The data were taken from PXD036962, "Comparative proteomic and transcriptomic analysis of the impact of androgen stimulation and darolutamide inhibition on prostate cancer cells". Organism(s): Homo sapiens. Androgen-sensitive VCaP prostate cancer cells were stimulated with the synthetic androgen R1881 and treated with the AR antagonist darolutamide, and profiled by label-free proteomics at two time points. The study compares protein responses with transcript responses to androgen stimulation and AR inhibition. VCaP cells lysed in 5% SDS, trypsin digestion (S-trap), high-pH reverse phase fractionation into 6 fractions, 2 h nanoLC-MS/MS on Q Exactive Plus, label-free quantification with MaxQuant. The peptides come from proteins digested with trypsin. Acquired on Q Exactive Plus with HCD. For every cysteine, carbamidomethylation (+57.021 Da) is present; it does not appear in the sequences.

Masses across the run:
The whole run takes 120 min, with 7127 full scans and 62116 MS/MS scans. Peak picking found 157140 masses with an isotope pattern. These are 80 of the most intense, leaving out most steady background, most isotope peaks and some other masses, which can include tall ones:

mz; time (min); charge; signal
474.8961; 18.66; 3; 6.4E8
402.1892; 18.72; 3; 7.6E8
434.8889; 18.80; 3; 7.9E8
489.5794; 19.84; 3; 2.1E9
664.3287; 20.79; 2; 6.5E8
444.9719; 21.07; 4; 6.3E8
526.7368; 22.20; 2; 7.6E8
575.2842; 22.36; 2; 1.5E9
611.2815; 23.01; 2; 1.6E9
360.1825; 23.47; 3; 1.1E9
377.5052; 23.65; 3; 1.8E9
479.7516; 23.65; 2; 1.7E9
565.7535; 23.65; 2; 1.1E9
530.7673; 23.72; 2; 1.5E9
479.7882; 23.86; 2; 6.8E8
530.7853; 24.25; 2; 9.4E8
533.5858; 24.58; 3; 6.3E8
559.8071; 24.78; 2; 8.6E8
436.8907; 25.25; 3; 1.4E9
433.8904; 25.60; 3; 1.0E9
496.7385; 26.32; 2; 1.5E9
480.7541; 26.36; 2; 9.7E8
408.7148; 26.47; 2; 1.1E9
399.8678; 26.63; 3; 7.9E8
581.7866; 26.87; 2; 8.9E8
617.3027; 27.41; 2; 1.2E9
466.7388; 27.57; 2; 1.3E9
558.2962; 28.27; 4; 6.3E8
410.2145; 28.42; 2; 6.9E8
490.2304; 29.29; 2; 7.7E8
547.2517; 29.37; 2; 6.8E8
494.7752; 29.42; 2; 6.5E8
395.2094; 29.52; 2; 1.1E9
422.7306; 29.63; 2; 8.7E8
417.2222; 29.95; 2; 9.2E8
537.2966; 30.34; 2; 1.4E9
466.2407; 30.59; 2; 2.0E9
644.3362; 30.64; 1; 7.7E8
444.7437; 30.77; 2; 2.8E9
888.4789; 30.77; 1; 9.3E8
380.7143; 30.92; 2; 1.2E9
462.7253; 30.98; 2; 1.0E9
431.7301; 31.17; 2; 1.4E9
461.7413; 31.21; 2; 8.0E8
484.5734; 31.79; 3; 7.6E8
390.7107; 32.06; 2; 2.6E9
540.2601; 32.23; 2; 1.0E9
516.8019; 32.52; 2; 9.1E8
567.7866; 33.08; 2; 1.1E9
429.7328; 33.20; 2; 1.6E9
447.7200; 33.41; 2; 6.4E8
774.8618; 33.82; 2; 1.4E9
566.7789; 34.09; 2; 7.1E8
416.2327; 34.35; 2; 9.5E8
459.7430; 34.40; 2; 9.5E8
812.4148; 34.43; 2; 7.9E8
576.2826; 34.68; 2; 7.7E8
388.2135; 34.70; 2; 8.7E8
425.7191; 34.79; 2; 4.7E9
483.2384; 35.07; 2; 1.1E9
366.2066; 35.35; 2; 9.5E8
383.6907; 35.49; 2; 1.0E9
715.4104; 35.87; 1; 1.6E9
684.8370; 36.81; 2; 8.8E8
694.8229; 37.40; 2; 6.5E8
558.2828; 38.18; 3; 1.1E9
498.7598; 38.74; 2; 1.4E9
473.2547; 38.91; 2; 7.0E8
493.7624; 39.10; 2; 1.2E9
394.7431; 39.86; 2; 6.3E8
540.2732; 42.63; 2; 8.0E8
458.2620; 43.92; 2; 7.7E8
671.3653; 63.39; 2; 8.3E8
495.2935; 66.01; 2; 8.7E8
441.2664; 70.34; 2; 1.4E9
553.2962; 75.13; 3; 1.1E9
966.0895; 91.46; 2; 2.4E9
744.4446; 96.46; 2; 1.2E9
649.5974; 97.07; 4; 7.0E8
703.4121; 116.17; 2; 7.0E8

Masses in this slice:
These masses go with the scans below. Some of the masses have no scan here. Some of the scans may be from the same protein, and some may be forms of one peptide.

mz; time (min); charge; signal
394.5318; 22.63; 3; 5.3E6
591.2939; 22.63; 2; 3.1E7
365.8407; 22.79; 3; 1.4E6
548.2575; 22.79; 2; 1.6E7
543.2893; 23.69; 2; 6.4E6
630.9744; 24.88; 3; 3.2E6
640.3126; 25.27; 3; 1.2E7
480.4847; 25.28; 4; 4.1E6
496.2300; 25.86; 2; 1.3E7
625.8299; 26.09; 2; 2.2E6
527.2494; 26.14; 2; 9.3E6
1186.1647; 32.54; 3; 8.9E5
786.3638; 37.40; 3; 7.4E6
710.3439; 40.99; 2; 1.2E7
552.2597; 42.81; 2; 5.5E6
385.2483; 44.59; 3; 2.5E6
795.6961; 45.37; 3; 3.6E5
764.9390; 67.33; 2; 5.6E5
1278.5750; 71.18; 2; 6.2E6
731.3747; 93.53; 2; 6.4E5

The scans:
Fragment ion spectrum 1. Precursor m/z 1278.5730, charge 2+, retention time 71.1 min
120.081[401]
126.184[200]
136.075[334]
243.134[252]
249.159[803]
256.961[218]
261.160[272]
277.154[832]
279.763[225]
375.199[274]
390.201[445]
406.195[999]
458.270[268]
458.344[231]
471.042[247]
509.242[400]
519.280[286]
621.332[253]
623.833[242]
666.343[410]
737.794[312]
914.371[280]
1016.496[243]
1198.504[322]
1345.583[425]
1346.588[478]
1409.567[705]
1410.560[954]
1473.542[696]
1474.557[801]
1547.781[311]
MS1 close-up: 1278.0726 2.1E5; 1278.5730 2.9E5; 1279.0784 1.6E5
Fragment annotation: no assignments
First choice: unidentified

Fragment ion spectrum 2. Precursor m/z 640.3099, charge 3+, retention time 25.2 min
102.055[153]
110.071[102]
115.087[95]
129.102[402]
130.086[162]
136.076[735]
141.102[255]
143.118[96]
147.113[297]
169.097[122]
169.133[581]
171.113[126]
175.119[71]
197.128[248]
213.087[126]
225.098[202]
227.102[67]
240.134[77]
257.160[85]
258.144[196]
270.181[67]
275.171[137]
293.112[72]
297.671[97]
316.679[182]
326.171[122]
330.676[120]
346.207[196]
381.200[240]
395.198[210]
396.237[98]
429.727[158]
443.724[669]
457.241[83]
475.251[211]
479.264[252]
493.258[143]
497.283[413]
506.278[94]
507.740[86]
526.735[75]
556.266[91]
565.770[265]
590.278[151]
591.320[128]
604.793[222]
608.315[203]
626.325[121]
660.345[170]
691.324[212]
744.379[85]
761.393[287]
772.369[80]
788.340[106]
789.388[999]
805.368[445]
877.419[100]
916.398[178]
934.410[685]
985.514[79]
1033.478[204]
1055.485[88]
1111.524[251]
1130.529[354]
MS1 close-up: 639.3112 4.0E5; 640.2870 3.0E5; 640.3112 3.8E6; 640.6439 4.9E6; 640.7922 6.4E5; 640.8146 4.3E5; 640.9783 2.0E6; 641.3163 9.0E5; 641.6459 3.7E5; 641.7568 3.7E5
Fragment annotation: 147.113: y1, 275.171: y2, 346.207: y3, 475.251: y4, 590.278: y5, 691.324: y6, 805.368: y7, 934.410: y8, 1033.478: y9, 1130.529: y10, 565.770: y10^2+, 497.283: b4, 660.345: b5, 330.676: b5^2+, 789.388: b6, 395.198: b6^2+, 443.724: b7^2+, 985.514: b8, 493.258: b8^2+, 129.102: y1-H2O, 130.086: y1-NH3, 257.160: y2-H2O, 258.144: y2-NH3, 457.241: y4-H2O, 788.340: y7-NH3, 916.398: y8-H2O, 772.369: b6-NH3, 761.393: a6, 169.133: internal-PV-CO, 197.128: internal-PV, 213.087: internal-PD, 227.102: internal-EP, 293.112: internal-YE, 326.171: internal-EPV, 102.055: immonium E, 136.076: immonium Y
First choice: RKPDYEPVENTDEAQK
Probability: 0.99

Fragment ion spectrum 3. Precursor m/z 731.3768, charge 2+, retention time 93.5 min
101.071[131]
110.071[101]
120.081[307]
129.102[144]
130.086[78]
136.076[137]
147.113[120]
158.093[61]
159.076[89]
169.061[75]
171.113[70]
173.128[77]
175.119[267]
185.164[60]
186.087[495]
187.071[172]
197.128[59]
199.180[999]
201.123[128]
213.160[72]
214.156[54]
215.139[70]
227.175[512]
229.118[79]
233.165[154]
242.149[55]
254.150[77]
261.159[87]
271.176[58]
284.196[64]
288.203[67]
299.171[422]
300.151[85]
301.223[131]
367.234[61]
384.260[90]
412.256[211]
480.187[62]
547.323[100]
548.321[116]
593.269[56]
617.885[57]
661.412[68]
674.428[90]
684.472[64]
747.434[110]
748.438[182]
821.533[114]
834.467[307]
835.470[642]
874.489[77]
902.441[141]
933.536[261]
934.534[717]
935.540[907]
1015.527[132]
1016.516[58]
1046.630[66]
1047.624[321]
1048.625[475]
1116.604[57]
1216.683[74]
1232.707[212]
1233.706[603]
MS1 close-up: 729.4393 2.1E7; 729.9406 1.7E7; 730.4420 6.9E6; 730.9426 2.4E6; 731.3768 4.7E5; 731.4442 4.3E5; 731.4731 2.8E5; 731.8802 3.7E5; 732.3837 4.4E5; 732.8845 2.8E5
Fragment annotation: 147.113: y1, 902.441: y6, 1015.527: y7, 187.071: b2, 300.151: b3, 129.102: y1-H2O, 130.086: y1-NH3, 169.061: b2-H2O, 159.076: a2, 120.081: immonium F, 136.076: immonium Y
First choice: GELFLFW(+31.99)NLYK
Probability: 0.35
Runners-up: anything else (0.65)

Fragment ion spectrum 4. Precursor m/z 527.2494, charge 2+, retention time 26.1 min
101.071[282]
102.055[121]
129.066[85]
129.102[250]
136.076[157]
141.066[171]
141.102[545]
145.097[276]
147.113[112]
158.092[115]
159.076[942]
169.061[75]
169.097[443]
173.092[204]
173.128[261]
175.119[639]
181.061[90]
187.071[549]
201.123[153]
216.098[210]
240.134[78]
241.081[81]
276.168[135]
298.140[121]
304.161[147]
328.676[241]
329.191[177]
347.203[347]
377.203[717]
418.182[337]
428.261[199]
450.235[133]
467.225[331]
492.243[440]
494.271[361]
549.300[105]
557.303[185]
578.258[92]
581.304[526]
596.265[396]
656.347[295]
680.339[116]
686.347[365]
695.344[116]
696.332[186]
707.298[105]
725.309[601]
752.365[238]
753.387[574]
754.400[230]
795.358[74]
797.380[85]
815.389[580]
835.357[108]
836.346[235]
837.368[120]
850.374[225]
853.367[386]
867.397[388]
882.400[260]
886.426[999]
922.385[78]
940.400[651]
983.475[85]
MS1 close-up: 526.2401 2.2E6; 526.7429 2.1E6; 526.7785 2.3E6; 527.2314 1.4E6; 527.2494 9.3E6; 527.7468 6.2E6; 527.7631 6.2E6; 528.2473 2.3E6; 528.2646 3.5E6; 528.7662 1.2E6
Fragment annotation: 175.119: y1, 304.161: y2, 467.225: y3, 596.265: y4, 725.309: y5, 853.367: y6, 940.400: y7, 201.123: b2, 158.092: y1-NH3, 578.258: y4-H2O, 707.298: y5-H2O, 835.357: y6-H2O, 836.346: y6-NH3, 418.182: y6-H2O^2+, 922.385: y7-H2O, 173.128: a2, 101.071: immonium Q, 102.055: immonium E, 136.076: immonium Y
First choice: LSQEEYER
Probability: 0.99
Likely interfering peptide: APAEEEVGPR (2+, m/z 527.76): 169.097: b2, 240.134: b3, 329.191: y3, 428.261: y4, 557.303: y5, 686.347: y6, 815.389: y7, 886.426: y8, 983.475: y9

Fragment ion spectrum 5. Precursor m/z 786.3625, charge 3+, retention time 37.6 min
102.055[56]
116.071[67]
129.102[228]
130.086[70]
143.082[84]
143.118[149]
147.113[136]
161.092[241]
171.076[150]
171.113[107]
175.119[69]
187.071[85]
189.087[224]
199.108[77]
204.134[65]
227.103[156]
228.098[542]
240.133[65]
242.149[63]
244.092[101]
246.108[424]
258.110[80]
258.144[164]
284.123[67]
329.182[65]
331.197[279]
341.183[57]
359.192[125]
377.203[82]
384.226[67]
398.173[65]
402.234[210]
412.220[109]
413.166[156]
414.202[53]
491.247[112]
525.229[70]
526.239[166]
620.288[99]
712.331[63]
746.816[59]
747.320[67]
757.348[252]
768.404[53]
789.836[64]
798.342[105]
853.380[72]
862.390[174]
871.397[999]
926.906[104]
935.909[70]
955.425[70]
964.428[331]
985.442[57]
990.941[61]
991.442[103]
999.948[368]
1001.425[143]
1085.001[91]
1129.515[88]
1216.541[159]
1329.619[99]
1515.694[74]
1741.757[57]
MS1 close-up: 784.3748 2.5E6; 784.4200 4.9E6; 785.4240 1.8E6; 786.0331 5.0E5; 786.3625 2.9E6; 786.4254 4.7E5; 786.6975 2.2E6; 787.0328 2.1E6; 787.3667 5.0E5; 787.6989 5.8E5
Fragment annotation: 147.113: y1, 377.203: y3, 491.247: y4, 620.288: y5, 757.348: y6, 1001.425: y8, 1129.515: y9, 1216.541: y10, 1329.619: y11, 1515.694: y13, 871.397: y15^2+, 935.909: y16^2+, 964.428: y17^2+, 999.948: y18^2+, 1085.001: y20^2+, 189.087: b2, 246.108: b3, 359.192: b4, 990.941: b19^2+, 129.102: y1-H2O, 130.086: y1-NH3, 258.144: y2-H2O, 862.390: y15-H2O^2+, 926.906: y16-H2O^2+, 955.425: y17-H2O^2+, 991.442: y18-NH3^2+, 171.076: b2-H2O, 228.098: b3-H2O, 341.183: b4-H2O, 412.220: b5-H2O, 161.092: a2, 331.197: a4, 143.118: internal-GL-CO, 171.113: internal-GL, 187.071: internal-GE, 199.108: internal-EP-CO, 227.103: internal-EP, 242.149: internal-GLA, 244.092: internal-EN, 258.110: internal-AGE, 284.123: internal-GEP, 329.182: internal-SGLA, 413.166: internal-GEPE, 102.055: immonium E
First choice: TSGLAGEPEGELSKEDHENTEK
Probability: 0.99

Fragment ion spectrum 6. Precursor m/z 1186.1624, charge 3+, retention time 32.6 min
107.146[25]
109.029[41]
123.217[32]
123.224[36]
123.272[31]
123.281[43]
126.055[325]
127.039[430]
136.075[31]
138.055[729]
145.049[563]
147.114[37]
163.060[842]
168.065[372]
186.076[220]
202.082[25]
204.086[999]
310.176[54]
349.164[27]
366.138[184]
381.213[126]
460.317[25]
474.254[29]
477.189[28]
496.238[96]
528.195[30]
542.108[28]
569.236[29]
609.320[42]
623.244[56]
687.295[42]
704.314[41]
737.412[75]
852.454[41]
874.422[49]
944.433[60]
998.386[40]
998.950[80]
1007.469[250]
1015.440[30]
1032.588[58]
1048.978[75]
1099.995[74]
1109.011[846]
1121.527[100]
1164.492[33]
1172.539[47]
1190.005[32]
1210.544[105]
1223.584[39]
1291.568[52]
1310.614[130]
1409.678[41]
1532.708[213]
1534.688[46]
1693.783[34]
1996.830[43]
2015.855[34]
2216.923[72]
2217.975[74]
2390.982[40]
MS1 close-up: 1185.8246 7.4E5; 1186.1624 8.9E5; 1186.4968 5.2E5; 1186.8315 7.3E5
Fragment annotation: 147.114: y1, 310.176: y2, 381.213: y3, 496.238: y4, 609.320: y5, 737.412: y6, 852.454: y7, 1223.584: y10, 1310.614: y11, 1409.678: y12, 477.189: b5, 704.314: b7, 1693.783: y15-H2O, 687.295: b7-NH3, 138.055: HexNAc fragment oxonium, 168.065: HexNAc-2H2O oxonium, 186.076: HexNAc-H2O oxonium, 204.086: HexNAc oxonium, 366.138: HexHexNAc oxonium, 528.195: Hex2HexNAc oxonium, 1007.469: Y0^2+, 1109.011: Y1^2+, 1210.544: Y2^2+, 1291.568: Y3^2+, 202.082: internal-SN, 136.075: immonium Y
First choice: TSN(+1540.53)SSQVSNEQDKIDAYK selected as M+2
Probability: 0.90

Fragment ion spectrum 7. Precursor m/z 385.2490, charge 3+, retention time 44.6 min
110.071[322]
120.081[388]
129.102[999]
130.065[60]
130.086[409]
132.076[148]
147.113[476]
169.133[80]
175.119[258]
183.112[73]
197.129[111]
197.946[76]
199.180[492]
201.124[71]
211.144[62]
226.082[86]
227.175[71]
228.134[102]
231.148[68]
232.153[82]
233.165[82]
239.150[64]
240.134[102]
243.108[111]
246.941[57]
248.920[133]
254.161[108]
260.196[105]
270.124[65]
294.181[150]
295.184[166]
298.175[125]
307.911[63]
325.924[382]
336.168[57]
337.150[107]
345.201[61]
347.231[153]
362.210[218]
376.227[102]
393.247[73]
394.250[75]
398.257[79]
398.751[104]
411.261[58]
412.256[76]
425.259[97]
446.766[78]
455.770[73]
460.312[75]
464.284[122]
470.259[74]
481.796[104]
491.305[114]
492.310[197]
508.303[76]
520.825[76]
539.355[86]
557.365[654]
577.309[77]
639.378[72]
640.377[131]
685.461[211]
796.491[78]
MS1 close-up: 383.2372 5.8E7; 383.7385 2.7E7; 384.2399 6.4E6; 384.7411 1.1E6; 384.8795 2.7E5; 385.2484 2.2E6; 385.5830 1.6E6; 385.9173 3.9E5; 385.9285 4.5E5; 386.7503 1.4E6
Fragment annotation: 147.113: y1, 260.196: y2, 347.231: y3, 460.312: y4, 557.365: y5, 685.461: y6, 464.284: y8^2+, 520.825: y9^2+, 227.175: b2, 129.102: y1-H2O, 130.086: y1-NH3, 539.355: y5-H2O, 796.491: y7-NH3, 398.257: y7-H2O^2+, 398.751: y7-NH3^2+, 455.770: y8-NH3^2+, 199.180: a2, 298.175: internal-PLS, 411.261: internal-PLSL
First choice: LLNQKPLSLK
Probability: 0.99

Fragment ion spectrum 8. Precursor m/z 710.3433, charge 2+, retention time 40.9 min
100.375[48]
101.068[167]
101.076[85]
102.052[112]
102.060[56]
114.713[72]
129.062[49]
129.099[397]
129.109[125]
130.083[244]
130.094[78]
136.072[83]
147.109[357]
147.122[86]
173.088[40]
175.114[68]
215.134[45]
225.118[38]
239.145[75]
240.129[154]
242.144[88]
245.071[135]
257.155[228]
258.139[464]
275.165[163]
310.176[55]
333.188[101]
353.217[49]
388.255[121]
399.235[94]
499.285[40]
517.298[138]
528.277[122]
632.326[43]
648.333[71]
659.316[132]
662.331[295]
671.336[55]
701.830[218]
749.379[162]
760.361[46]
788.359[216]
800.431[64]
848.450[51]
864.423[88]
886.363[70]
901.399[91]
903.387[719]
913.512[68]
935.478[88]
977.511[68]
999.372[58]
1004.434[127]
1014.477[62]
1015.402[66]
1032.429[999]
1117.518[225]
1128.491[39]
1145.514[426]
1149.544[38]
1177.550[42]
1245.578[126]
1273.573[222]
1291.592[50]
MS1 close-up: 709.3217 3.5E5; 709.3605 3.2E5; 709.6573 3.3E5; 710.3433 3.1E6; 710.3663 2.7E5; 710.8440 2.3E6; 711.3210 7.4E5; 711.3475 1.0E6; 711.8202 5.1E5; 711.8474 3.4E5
Fragment annotation: 388.255: y3, 517.298: y4, 632.326: y5, 399.235: b3, 528.277: b4, 659.316: b5, 788.359: b6, 903.387: b7, 1032.429: b8, 1145.514: b9, 1273.573: b10, 499.285: y4-H2O, 886.363: b7-NH3, 1015.402: b8-NH3, 1128.491: b9-NH3, 760.361: a6, 1004.434: a8, 1117.518: a9, 1245.578: a10, 701.830: parent-NH3^2+
First choice: RIEEMEDELQK
Probability: 0.99

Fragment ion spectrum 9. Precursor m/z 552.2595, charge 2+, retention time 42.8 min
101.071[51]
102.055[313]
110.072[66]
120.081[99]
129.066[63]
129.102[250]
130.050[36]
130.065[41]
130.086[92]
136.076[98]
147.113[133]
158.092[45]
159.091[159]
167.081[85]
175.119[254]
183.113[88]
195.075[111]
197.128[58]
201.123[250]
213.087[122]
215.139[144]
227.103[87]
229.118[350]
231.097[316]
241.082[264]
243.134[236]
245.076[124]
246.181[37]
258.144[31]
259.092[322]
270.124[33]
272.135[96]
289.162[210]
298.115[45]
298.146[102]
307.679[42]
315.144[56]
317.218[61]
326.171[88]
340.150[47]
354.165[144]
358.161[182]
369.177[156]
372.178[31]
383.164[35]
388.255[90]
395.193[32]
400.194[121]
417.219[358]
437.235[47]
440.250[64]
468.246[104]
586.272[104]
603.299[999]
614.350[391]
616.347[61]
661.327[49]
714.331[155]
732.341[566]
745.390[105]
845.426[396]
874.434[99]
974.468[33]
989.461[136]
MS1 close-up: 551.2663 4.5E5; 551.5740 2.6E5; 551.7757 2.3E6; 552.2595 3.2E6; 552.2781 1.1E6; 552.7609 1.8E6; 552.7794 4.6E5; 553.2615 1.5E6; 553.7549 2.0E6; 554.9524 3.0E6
Fragment annotation: 175.119: y1, 289.162: y2, 417.219: y3, 603.299: y4, 732.341: y5, 845.426: y6, 974.468: y7, 259.092: b2, 372.178: b3, 158.092: y1-NH3, 272.135: y2-NH3, 400.194: y3-NH3, 586.272: y4-NH3, 714.331: y5-H2O, 358.161: y5-NH3^2+, 241.082: b2-H2O, 354.165: b3-H2O, 102.055: a1, 231.097: a2, 215.139: internal-EL-CO, 243.134: internal-EL, 315.144: internal-WQ, 101.071: immonium Q, 159.091: immonium W
First choice: EELEWQNR
Probability: 0.99
Likely interfering peptide: IDEMPEAAVK (2+, m/z 551.78): 147.113: y1, 229.118: b2, 246.181: y2, 317.218: y3, 388.255: y4, 614.350: y6, 745.390: y7, 874.434: y8, 989.461: y9

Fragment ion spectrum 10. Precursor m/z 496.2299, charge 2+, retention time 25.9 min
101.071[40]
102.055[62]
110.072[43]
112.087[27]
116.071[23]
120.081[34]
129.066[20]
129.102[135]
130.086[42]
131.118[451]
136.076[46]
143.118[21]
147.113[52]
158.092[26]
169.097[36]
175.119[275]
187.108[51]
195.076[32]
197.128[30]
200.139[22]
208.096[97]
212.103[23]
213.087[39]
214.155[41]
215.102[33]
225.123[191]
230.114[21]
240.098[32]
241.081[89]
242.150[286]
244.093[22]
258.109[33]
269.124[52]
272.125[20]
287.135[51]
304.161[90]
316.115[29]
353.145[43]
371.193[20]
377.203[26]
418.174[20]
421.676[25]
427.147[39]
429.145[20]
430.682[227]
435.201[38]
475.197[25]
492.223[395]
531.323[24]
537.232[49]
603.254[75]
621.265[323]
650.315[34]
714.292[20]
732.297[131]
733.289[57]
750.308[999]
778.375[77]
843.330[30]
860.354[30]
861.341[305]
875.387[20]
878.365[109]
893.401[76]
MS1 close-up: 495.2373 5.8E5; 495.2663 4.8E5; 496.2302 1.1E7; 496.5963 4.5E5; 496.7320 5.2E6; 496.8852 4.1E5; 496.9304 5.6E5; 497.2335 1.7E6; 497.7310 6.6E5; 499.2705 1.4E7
Fragment annotation: 175.119: y1, 304.161: y2, 435.201: y3, 492.223: y4, 621.265: y5, 750.308: y6, 878.365: y7, 242.150: b2, 371.193: b3, 158.092: y1-NH3, 287.135: y2-NH3, 418.174: y3-NH3, 475.197: y4-NH3, 603.254: y5-H2O, 732.297: y6-H2O, 860.354: y7-H2O, 861.341: y7-NH3, 430.682: y7-H2O^2+, 225.123: b2-NH3, 214.155: a2, 230.114: internal-QE-CO, 240.098: internal-QE-H2O, 258.109: internal-QE, 316.115: internal-EEG, 101.071: immonium Q, 102.055: immonium E, 112.087: immonium R-NH3
First choice: LQEEGMER
Probability: 0.99

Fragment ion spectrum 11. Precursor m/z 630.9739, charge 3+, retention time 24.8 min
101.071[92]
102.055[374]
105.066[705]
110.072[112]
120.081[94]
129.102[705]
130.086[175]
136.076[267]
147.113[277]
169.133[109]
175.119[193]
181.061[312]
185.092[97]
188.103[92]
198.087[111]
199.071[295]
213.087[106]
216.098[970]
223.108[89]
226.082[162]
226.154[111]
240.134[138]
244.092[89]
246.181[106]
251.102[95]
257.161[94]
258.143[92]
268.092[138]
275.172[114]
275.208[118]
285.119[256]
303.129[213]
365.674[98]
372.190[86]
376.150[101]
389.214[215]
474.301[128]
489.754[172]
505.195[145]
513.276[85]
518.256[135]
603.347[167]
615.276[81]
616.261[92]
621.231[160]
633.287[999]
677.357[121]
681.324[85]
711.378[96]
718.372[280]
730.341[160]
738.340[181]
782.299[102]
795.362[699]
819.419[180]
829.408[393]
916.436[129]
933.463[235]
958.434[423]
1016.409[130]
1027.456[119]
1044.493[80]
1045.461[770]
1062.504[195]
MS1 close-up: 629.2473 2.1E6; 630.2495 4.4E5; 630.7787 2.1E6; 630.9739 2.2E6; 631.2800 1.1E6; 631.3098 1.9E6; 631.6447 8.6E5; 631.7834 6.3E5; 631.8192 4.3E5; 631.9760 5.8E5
Fragment annotation: 147.113: y1, 275.208: y2, 474.301: y4, 603.347: y5, 718.372: y6, 819.419: y7, 933.463: y8, 1062.504: y9, 226.154: b2, 633.287: b5, 730.341: b6, 365.674: b6^2+, 829.408: b7, 129.102: y1-H2O, 130.086: y1-NH3, 916.436: y8-NH3, 1044.493: y9-H2O, 105.066: b2-NH3^2+, 615.276: b5-H2O, 616.261: b5-NH3, 185.092: internal-PD-CO, 188.103: internal-NT-CO, 198.087: internal-NT-H2O, 213.087: internal-PD, 216.098: internal-NT, 226.082: internal-EN-H2O, 244.092: internal-EN, 257.161: internal-QK, 376.150: internal-PDY, 505.195: internal-PDYE, 101.071: immonium Q, 102.055: immonium E, 136.076: immonium Y
First choice: KPDYEPVENTDEAQKK
Probability: 0.99

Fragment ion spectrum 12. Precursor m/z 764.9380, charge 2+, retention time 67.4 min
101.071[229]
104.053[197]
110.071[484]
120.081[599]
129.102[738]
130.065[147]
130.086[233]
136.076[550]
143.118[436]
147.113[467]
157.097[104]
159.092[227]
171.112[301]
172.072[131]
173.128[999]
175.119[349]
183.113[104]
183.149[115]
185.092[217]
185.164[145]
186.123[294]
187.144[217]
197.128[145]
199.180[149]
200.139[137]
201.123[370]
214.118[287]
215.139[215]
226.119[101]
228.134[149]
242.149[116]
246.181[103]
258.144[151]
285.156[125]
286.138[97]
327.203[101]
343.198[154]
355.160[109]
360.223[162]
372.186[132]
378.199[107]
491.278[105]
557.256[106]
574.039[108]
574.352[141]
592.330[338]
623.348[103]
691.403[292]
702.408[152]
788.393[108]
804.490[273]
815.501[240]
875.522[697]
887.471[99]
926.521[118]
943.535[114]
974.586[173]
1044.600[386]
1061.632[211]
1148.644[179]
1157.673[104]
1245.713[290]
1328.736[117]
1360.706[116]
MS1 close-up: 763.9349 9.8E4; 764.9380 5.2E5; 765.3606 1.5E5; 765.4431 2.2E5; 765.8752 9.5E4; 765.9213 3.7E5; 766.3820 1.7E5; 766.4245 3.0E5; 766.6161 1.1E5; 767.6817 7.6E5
Fragment annotation: 147.113: y1, 246.181: y2, 360.223: y3, 574.352: y5, 702.408: y6, 815.501: y7, 1044.600: y9, 1157.673: y10, 1328.736: y12, 201.123: b2, 258.144: b3, 372.186: b4, 129.102: y1-H2O, 130.086: y1-NH3, 343.198: y3-NH3, 926.521: y8-NH3, 183.113: b2-H2O, 355.160: b4-NH3, 173.128: a2, 285.156: internal-IGN, 327.203: internal-LNV, 101.071: immonium Q
First choice: SIGNLTQLQTLNVK
Probability: 0.99

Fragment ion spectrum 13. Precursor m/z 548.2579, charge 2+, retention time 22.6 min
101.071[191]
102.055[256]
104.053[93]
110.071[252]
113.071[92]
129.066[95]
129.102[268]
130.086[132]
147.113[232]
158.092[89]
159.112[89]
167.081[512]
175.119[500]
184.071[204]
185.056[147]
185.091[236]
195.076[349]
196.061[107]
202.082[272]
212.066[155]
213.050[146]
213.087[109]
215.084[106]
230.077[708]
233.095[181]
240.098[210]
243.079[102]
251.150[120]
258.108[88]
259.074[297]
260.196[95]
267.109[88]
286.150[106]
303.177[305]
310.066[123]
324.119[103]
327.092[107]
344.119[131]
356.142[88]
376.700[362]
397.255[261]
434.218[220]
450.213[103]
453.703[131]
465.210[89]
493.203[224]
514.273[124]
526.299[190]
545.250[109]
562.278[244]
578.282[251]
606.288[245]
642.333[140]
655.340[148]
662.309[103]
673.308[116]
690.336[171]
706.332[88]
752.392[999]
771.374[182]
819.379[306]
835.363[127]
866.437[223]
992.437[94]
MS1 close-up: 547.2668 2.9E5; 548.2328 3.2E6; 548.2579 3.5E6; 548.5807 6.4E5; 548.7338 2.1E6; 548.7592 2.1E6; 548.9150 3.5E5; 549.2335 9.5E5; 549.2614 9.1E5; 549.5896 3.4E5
Fragment annotation: 147.113: y1, 260.196: y2, 397.255: y3, 526.299: y4, 655.340: y5, 752.392: y6, 376.700: y6^2+, 866.437: y7, 230.077: b2, 344.119: b3, 129.102: y1-H2O, 130.086: y1-NH3, 212.066: b2-H2O, 213.050: b2-NH3, 327.092: b3-NH3, 202.082: a2, 356.142: internal-PEE, 493.203: internal-PEEH, 606.288: internal-PEEHL, 102.055: immonium E, 110.071: immonium H
First choice: NDNPEEHLK
Probability: 0.99

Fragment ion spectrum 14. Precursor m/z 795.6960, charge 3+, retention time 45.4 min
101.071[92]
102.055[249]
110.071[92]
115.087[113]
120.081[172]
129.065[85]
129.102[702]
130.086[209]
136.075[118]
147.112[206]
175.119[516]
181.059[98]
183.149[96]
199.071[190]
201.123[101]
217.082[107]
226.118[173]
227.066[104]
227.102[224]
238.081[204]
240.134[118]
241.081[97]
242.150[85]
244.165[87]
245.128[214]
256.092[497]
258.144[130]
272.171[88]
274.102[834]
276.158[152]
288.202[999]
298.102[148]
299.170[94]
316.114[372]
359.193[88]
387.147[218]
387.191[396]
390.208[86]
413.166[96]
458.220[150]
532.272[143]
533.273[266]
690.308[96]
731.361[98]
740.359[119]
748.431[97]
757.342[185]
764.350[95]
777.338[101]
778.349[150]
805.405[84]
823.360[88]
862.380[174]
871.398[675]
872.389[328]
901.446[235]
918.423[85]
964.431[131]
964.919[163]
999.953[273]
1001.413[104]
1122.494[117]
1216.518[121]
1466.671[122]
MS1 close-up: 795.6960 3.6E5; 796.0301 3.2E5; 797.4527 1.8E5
Fragment annotation: 147.112: y1, 276.158: y2, 757.342: y6, 872.389: y7, 1001.413: y8, 871.398: y15^2+, 964.431: y17^2+, 999.953: y18^2+, 217.082: b2, 274.102: b3, 387.191: b4, 458.220: b5, 129.102: y1-H2O, 130.086: y1-NH3, 258.144: y2-H2O, 359.193: y3-H2O, 862.380: y15-H2O^2+, 199.071: b2-H2O, 256.092: b3-H2O, 102.055: a1, 101.071: internal-AG-CO, 129.065: internal-AG, 201.123: internal-LS, 227.102: internal-EP, 242.150: internal-GLA, 298.102: internal-EGE-H2O, 299.170: internal-GLAG, 316.114: internal-EGE, 413.166: internal-GEPE, 110.071: immonium H
First choice: (+27.99)-TSGLAGEPEGELSKEDHENTEK
Probability: 0.40
Runners-up: anything else (0.60)

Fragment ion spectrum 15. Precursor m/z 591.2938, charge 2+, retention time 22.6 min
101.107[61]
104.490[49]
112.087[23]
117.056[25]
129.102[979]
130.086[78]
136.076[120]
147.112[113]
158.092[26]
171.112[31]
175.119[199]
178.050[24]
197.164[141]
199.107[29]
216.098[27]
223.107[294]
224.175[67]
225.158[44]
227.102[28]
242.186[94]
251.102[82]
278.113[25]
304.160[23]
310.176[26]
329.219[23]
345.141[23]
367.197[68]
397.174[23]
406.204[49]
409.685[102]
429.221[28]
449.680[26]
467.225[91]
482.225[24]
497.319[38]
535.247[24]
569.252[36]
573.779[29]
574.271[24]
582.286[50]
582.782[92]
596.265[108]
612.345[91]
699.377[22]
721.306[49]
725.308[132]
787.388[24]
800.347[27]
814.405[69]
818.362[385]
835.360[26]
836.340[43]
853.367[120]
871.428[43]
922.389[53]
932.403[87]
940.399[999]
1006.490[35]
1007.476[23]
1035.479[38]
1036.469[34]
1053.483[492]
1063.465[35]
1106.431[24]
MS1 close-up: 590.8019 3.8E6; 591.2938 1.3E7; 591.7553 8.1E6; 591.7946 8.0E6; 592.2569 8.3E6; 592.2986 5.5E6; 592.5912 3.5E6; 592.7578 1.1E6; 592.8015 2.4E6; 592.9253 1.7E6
Compared with scan 4, the neutral mass is about 128.09 Da heavier. The peaks in common include that scan's y1, y2, y3, y4, y5, y6 and y7. Moved by the same mass: that scan's b2 to 329.219 (b3 here).
Fragment annotation: 175.119: y1, 304.160: y2, 467.225: y3, 596.265: y4, 725.308: y5, 853.367: y6, 940.399: y7, 1053.483: y8, 242.186: b2, 329.219: b3, 158.092: y1-NH3, 835.360: y6-H2O, 836.340: y6-NH3, 922.389: y7-H2O, 1035.479: y8-H2O, 224.175: b2-H2O, 225.158: b2-NH3, 101.107: a1, 582.286: parent-H2O^2+, 582.782: parent-NH3^2+, 216.098: internal-SQ, 345.141: internal-SQE, 112.087: immonium R-NH3, 136.076: immonium Y
First choice: KLSQEEYER
Probability: 0.99
Likely interfering peptide: SYNPEGESSGR (2+, m/z 591.76): 251.102: b2, 406.204: y4, 535.247: y5, 721.306: y7, 818.362: y8, 932.403: y9

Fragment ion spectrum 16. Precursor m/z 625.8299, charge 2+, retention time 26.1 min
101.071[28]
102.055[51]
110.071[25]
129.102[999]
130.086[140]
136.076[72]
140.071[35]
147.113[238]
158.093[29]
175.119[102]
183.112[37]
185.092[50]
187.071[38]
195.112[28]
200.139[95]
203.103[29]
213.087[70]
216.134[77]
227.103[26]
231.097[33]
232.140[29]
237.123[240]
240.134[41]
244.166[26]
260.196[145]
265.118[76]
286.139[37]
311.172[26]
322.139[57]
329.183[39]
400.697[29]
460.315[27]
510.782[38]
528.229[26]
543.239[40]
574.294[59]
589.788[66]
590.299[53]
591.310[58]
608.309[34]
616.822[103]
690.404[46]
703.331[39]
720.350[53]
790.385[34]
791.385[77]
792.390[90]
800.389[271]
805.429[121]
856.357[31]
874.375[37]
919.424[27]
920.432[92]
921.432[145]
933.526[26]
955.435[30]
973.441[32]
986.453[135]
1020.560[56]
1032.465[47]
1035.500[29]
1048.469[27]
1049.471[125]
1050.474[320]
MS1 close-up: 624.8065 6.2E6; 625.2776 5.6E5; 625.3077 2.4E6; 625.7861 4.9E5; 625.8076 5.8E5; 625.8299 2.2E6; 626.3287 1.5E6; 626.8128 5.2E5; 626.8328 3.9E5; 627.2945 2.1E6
Fragment annotation: 147.113: y1, 260.196: y2, 460.315: y4, 690.404: y6, 805.429: y7, 933.526: y8, 1020.560: y9, 510.782: y9^2+, 231.097: b2, 129.102: y1-H2O, 130.086: y1-NH3, 213.087: b2-H2O, 543.239: b5-H2O, 874.375: b8-H2O, 973.441: b9-H2O, 102.055: a1, 203.103: a2, 616.822: parent-H2O^2+
First choice: ETSKDTETVLK
Probability: 0.99

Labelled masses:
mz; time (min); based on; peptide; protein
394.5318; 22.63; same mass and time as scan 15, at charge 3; KLSQEEYER; MIA3
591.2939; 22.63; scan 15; KLSQEEYER; MIA3
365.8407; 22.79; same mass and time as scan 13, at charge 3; NDNPEEHLK; MIA3
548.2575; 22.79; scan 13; NDNPEEHLK; MIA3
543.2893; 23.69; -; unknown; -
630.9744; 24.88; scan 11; KPDYEPVENTDEAQKK; ARFGAP3
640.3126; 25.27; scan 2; RKPDYEPVENTDEAQK; ARFGAP3
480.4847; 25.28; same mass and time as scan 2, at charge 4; RKPDYEPVENTDEAQK; ARFGAP3
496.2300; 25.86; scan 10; LQEEGMER; LRSAM1
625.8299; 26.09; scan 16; ETSKDTETVLK; ARFGAP3
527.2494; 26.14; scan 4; LSQEEYER; MIA3
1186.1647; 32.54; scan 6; TSN(+1540.53)SSQVSNEQDKIDAYK selected as M+2; MIA3
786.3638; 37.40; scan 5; TSGLAGEPEGELSKEDHENTEK; MIA3
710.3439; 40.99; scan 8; RIEEMEDELQK; MIA3
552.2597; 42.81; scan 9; EELEWQNR; LRSAM1
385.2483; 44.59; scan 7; LLNQKPLSLK; LRSAM1
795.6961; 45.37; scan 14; (+27.99)-TSGLAGEPEGELSKEDHENTEK (only a guess); MIA3, if the peptide is right
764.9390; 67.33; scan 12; SIGNLTQLQTLNVK; LRSAM1
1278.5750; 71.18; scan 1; unknown; -
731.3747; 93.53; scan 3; GELFLFW(+31.99)NLYK (only a guess); KDM1A, if the peptide is right

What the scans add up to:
- Scans 2, 11 and 16: 3 peptides of ADP-ribosylation factor GTPase-activating protein 3 (ARFGAP3, Q9NP61). These scans cover residues 382-392 and 404-420 of its 516 residues.
- Scans 4, 5, 6, 8, 13 and 15: 6 peptides of Transport and Golgi organization protein 1 homolog (MIA3, Q5JRA6). These scans cover residues 248-265, 855-885, 1537-1545 and 1572-1582 of its 1907 residues. Scan 14 may belong here too.
- Scans 7, 9, 10 and 12: 4 peptides of E3 ubiquitin-protein ligase LRSAM1 (LRSAM1, Q6UWE0). These scans cover residues 122-135, 245-252 and 555-572 of its 723 residues.